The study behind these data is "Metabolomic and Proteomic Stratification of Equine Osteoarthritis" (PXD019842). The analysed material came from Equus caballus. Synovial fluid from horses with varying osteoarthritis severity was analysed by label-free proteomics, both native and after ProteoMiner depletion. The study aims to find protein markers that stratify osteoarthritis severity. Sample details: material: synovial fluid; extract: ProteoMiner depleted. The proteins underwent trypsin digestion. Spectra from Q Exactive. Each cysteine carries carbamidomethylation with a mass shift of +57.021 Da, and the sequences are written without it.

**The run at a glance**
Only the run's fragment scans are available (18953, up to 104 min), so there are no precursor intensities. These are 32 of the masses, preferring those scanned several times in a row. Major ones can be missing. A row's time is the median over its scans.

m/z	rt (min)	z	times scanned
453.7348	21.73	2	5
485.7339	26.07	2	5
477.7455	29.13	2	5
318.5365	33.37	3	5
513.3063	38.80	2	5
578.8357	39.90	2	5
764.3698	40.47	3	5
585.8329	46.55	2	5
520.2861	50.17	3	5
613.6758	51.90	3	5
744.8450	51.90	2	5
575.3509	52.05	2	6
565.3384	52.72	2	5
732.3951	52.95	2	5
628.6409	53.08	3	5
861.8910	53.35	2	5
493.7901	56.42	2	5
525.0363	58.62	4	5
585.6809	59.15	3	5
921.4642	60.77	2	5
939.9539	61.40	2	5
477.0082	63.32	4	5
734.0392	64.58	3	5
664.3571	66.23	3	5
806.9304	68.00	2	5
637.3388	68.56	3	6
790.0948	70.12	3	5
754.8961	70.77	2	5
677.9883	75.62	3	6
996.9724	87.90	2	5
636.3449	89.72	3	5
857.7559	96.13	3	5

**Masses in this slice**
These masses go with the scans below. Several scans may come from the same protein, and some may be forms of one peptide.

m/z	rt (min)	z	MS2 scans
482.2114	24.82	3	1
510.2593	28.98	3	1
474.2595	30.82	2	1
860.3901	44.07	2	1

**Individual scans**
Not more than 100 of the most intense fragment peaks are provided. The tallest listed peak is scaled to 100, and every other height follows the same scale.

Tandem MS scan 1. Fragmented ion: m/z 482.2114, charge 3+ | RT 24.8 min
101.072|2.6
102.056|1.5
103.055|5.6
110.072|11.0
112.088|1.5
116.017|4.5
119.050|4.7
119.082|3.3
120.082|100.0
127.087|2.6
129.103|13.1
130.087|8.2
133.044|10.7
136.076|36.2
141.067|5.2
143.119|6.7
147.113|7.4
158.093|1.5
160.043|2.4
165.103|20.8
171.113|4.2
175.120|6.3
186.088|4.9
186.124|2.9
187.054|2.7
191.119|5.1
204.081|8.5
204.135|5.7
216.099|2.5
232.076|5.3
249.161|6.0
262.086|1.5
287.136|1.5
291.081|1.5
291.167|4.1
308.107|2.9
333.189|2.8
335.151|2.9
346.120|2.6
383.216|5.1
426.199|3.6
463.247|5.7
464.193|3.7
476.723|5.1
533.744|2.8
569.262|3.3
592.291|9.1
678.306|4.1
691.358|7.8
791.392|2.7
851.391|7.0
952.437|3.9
Matches: {"FCANTCVECRK": "99%"}
Peak annotations: 102.056 (imm. E); 112.088 (imm. R-NH3); 120.082 (imm. F); 129.103 (y1-H2O); 130.087 (y1-NH3); 133.044 (imm. C(cam)); 147.113 (y1); 158.093 (int AN-CO); 186.088 (int AN); 204.081 (int CA-CO); 216.099 (int NT); 232.076 (int CA); 262.086 (int TC); 287.136 (int ANT); 308.107 (b2); 346.120 (int CAN); 426.199 (y6++); 463.247 (y3); 476.723 (y7++); 533.744 (y8++); 569.262 (y9++); 592.291 (y4); 691.358 (y5); 851.391 (y6); 952.437 (y7)

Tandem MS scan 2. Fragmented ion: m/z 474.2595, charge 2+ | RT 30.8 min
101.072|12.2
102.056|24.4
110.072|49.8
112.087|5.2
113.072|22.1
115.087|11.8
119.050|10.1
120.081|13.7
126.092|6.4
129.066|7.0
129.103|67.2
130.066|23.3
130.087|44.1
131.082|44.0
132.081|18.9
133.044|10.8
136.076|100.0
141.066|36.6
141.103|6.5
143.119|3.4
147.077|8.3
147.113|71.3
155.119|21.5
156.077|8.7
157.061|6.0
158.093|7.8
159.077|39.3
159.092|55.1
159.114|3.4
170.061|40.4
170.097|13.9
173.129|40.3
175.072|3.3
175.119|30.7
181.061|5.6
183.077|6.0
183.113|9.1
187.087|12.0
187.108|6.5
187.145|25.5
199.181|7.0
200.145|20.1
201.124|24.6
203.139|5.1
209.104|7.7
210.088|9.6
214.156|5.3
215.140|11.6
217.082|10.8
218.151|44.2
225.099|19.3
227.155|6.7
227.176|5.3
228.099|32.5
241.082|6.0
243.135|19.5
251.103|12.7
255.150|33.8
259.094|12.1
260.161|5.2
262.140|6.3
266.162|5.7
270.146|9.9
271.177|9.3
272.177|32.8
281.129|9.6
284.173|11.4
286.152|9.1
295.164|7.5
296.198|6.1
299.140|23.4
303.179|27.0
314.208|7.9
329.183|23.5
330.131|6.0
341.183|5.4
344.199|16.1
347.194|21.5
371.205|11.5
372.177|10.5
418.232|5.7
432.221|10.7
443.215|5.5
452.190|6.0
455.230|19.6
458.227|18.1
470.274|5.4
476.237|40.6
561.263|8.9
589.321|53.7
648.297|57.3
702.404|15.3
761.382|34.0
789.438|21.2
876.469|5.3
Matches: {"ASSLIEEAK": "99%"}
Peak annotations: 102.056 (imm. E); 129.103 (y1-H2O); 130.087 (y1-NH3); 131.082 (a2); 141.066 (b2-H2O); 147.113 (y1); 159.077 (b2); 201.124 (y2-NH3); 218.151 (y2); 228.099 (b3-H2O); 295.164 (y5++); 296.198 (int SLI-H2O); 314.208 (int SLI); 329.183 (y3-H2O); 330.131 (int EEA); 341.183 (b4-H2O); 347.194 (y3); 372.177 (int IEE); 443.215 (int IEEA); 458.227 (y4-H2O); 476.237 (y4); 589.321 (y5); 702.404 (y6); 789.438 (y7); 876.469 (y8)

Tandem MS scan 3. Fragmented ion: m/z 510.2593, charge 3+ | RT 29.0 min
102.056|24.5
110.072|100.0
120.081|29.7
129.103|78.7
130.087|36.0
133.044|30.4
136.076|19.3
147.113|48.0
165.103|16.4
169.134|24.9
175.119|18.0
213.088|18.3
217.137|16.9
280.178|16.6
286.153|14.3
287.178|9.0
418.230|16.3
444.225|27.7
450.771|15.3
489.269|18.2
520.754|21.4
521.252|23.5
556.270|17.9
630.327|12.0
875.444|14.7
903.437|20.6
Matches: {"RLDSSACLHAVGDK": "90%"}
Peak annotations: 110.072 (imm. H); 129.103 (y1-H2O); 130.087 (y1-NH3); 133.044 (imm. C(cam)); 147.113 (y1); 418.230 (y4); 489.269 (y5); 520.754 (b9++); 521.252 (b9++ isotope); 556.270 (b10++); 630.327 (b6); 875.444 (a8); 903.437 (b8)

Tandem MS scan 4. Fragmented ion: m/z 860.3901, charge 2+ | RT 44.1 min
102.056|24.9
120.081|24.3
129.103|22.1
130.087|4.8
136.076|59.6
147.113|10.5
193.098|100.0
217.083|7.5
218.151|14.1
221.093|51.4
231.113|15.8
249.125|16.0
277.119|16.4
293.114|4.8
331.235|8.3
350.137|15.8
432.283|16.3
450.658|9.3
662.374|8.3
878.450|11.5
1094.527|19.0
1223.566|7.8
Matches: {"GYEFESETDTETIAK": "99%"}
Peak annotations: 102.056 (imm. E); 120.081 (imm. F); 129.103 (y1-H2O); 130.087 (y1-NH3); 136.076 (imm. Y); 147.113 (y1); 193.098 (a2); 217.083 (int ES); 218.151 (y2); 221.093 (b2); 249.125 (int EF-CO); 277.119 (int EF); 293.114 (int YE); 331.235 (y3); 350.137 (b3); 432.283 (y4); 662.374 (y6); 878.450 (y8); 1094.527 (y10); 1223.566 (y11)

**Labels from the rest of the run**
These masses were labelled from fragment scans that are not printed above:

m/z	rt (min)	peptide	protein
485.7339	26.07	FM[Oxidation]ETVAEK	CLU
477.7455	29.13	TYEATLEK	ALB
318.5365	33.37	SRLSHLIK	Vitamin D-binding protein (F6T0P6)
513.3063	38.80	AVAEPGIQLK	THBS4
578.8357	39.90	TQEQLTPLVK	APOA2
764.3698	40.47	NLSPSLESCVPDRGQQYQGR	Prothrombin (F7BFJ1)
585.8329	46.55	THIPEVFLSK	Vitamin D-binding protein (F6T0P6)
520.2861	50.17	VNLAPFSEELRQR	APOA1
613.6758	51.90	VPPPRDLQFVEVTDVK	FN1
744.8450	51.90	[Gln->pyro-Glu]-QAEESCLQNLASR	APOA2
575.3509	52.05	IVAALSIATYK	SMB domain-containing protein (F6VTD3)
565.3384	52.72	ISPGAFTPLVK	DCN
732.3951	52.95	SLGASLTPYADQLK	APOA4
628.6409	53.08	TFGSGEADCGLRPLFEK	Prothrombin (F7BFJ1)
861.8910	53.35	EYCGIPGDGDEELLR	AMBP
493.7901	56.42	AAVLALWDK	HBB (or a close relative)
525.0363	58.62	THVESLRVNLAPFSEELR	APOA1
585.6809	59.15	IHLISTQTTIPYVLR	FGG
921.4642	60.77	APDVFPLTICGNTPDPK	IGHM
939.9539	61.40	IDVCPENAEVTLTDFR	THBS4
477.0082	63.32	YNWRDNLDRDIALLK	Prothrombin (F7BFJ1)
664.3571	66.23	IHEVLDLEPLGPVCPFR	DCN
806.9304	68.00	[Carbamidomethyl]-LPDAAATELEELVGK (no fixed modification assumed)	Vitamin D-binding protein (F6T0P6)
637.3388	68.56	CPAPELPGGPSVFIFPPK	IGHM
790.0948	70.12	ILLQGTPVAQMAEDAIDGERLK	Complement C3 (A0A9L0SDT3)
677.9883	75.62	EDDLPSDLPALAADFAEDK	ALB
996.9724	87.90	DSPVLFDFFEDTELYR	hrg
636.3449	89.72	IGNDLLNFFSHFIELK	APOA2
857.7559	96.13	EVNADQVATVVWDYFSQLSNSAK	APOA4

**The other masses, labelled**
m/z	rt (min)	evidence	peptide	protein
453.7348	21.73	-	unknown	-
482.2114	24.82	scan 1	FCANTCVECRK	FHL1
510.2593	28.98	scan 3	RLDSSACLHAVGDK	GFPT2
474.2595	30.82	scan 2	ASSLIEEAK	TLN1
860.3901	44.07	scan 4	GYEFESETDTETIAK	GFPT2
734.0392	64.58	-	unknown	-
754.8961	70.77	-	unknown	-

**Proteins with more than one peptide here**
- Scans 3 and 4: 2 peptides of glutamine--fructose-6-phosphate transaminase (isomerizing) (GFPT2, F6Z640). These scans cover residues 137-151 and 241-254 of its 754 residues.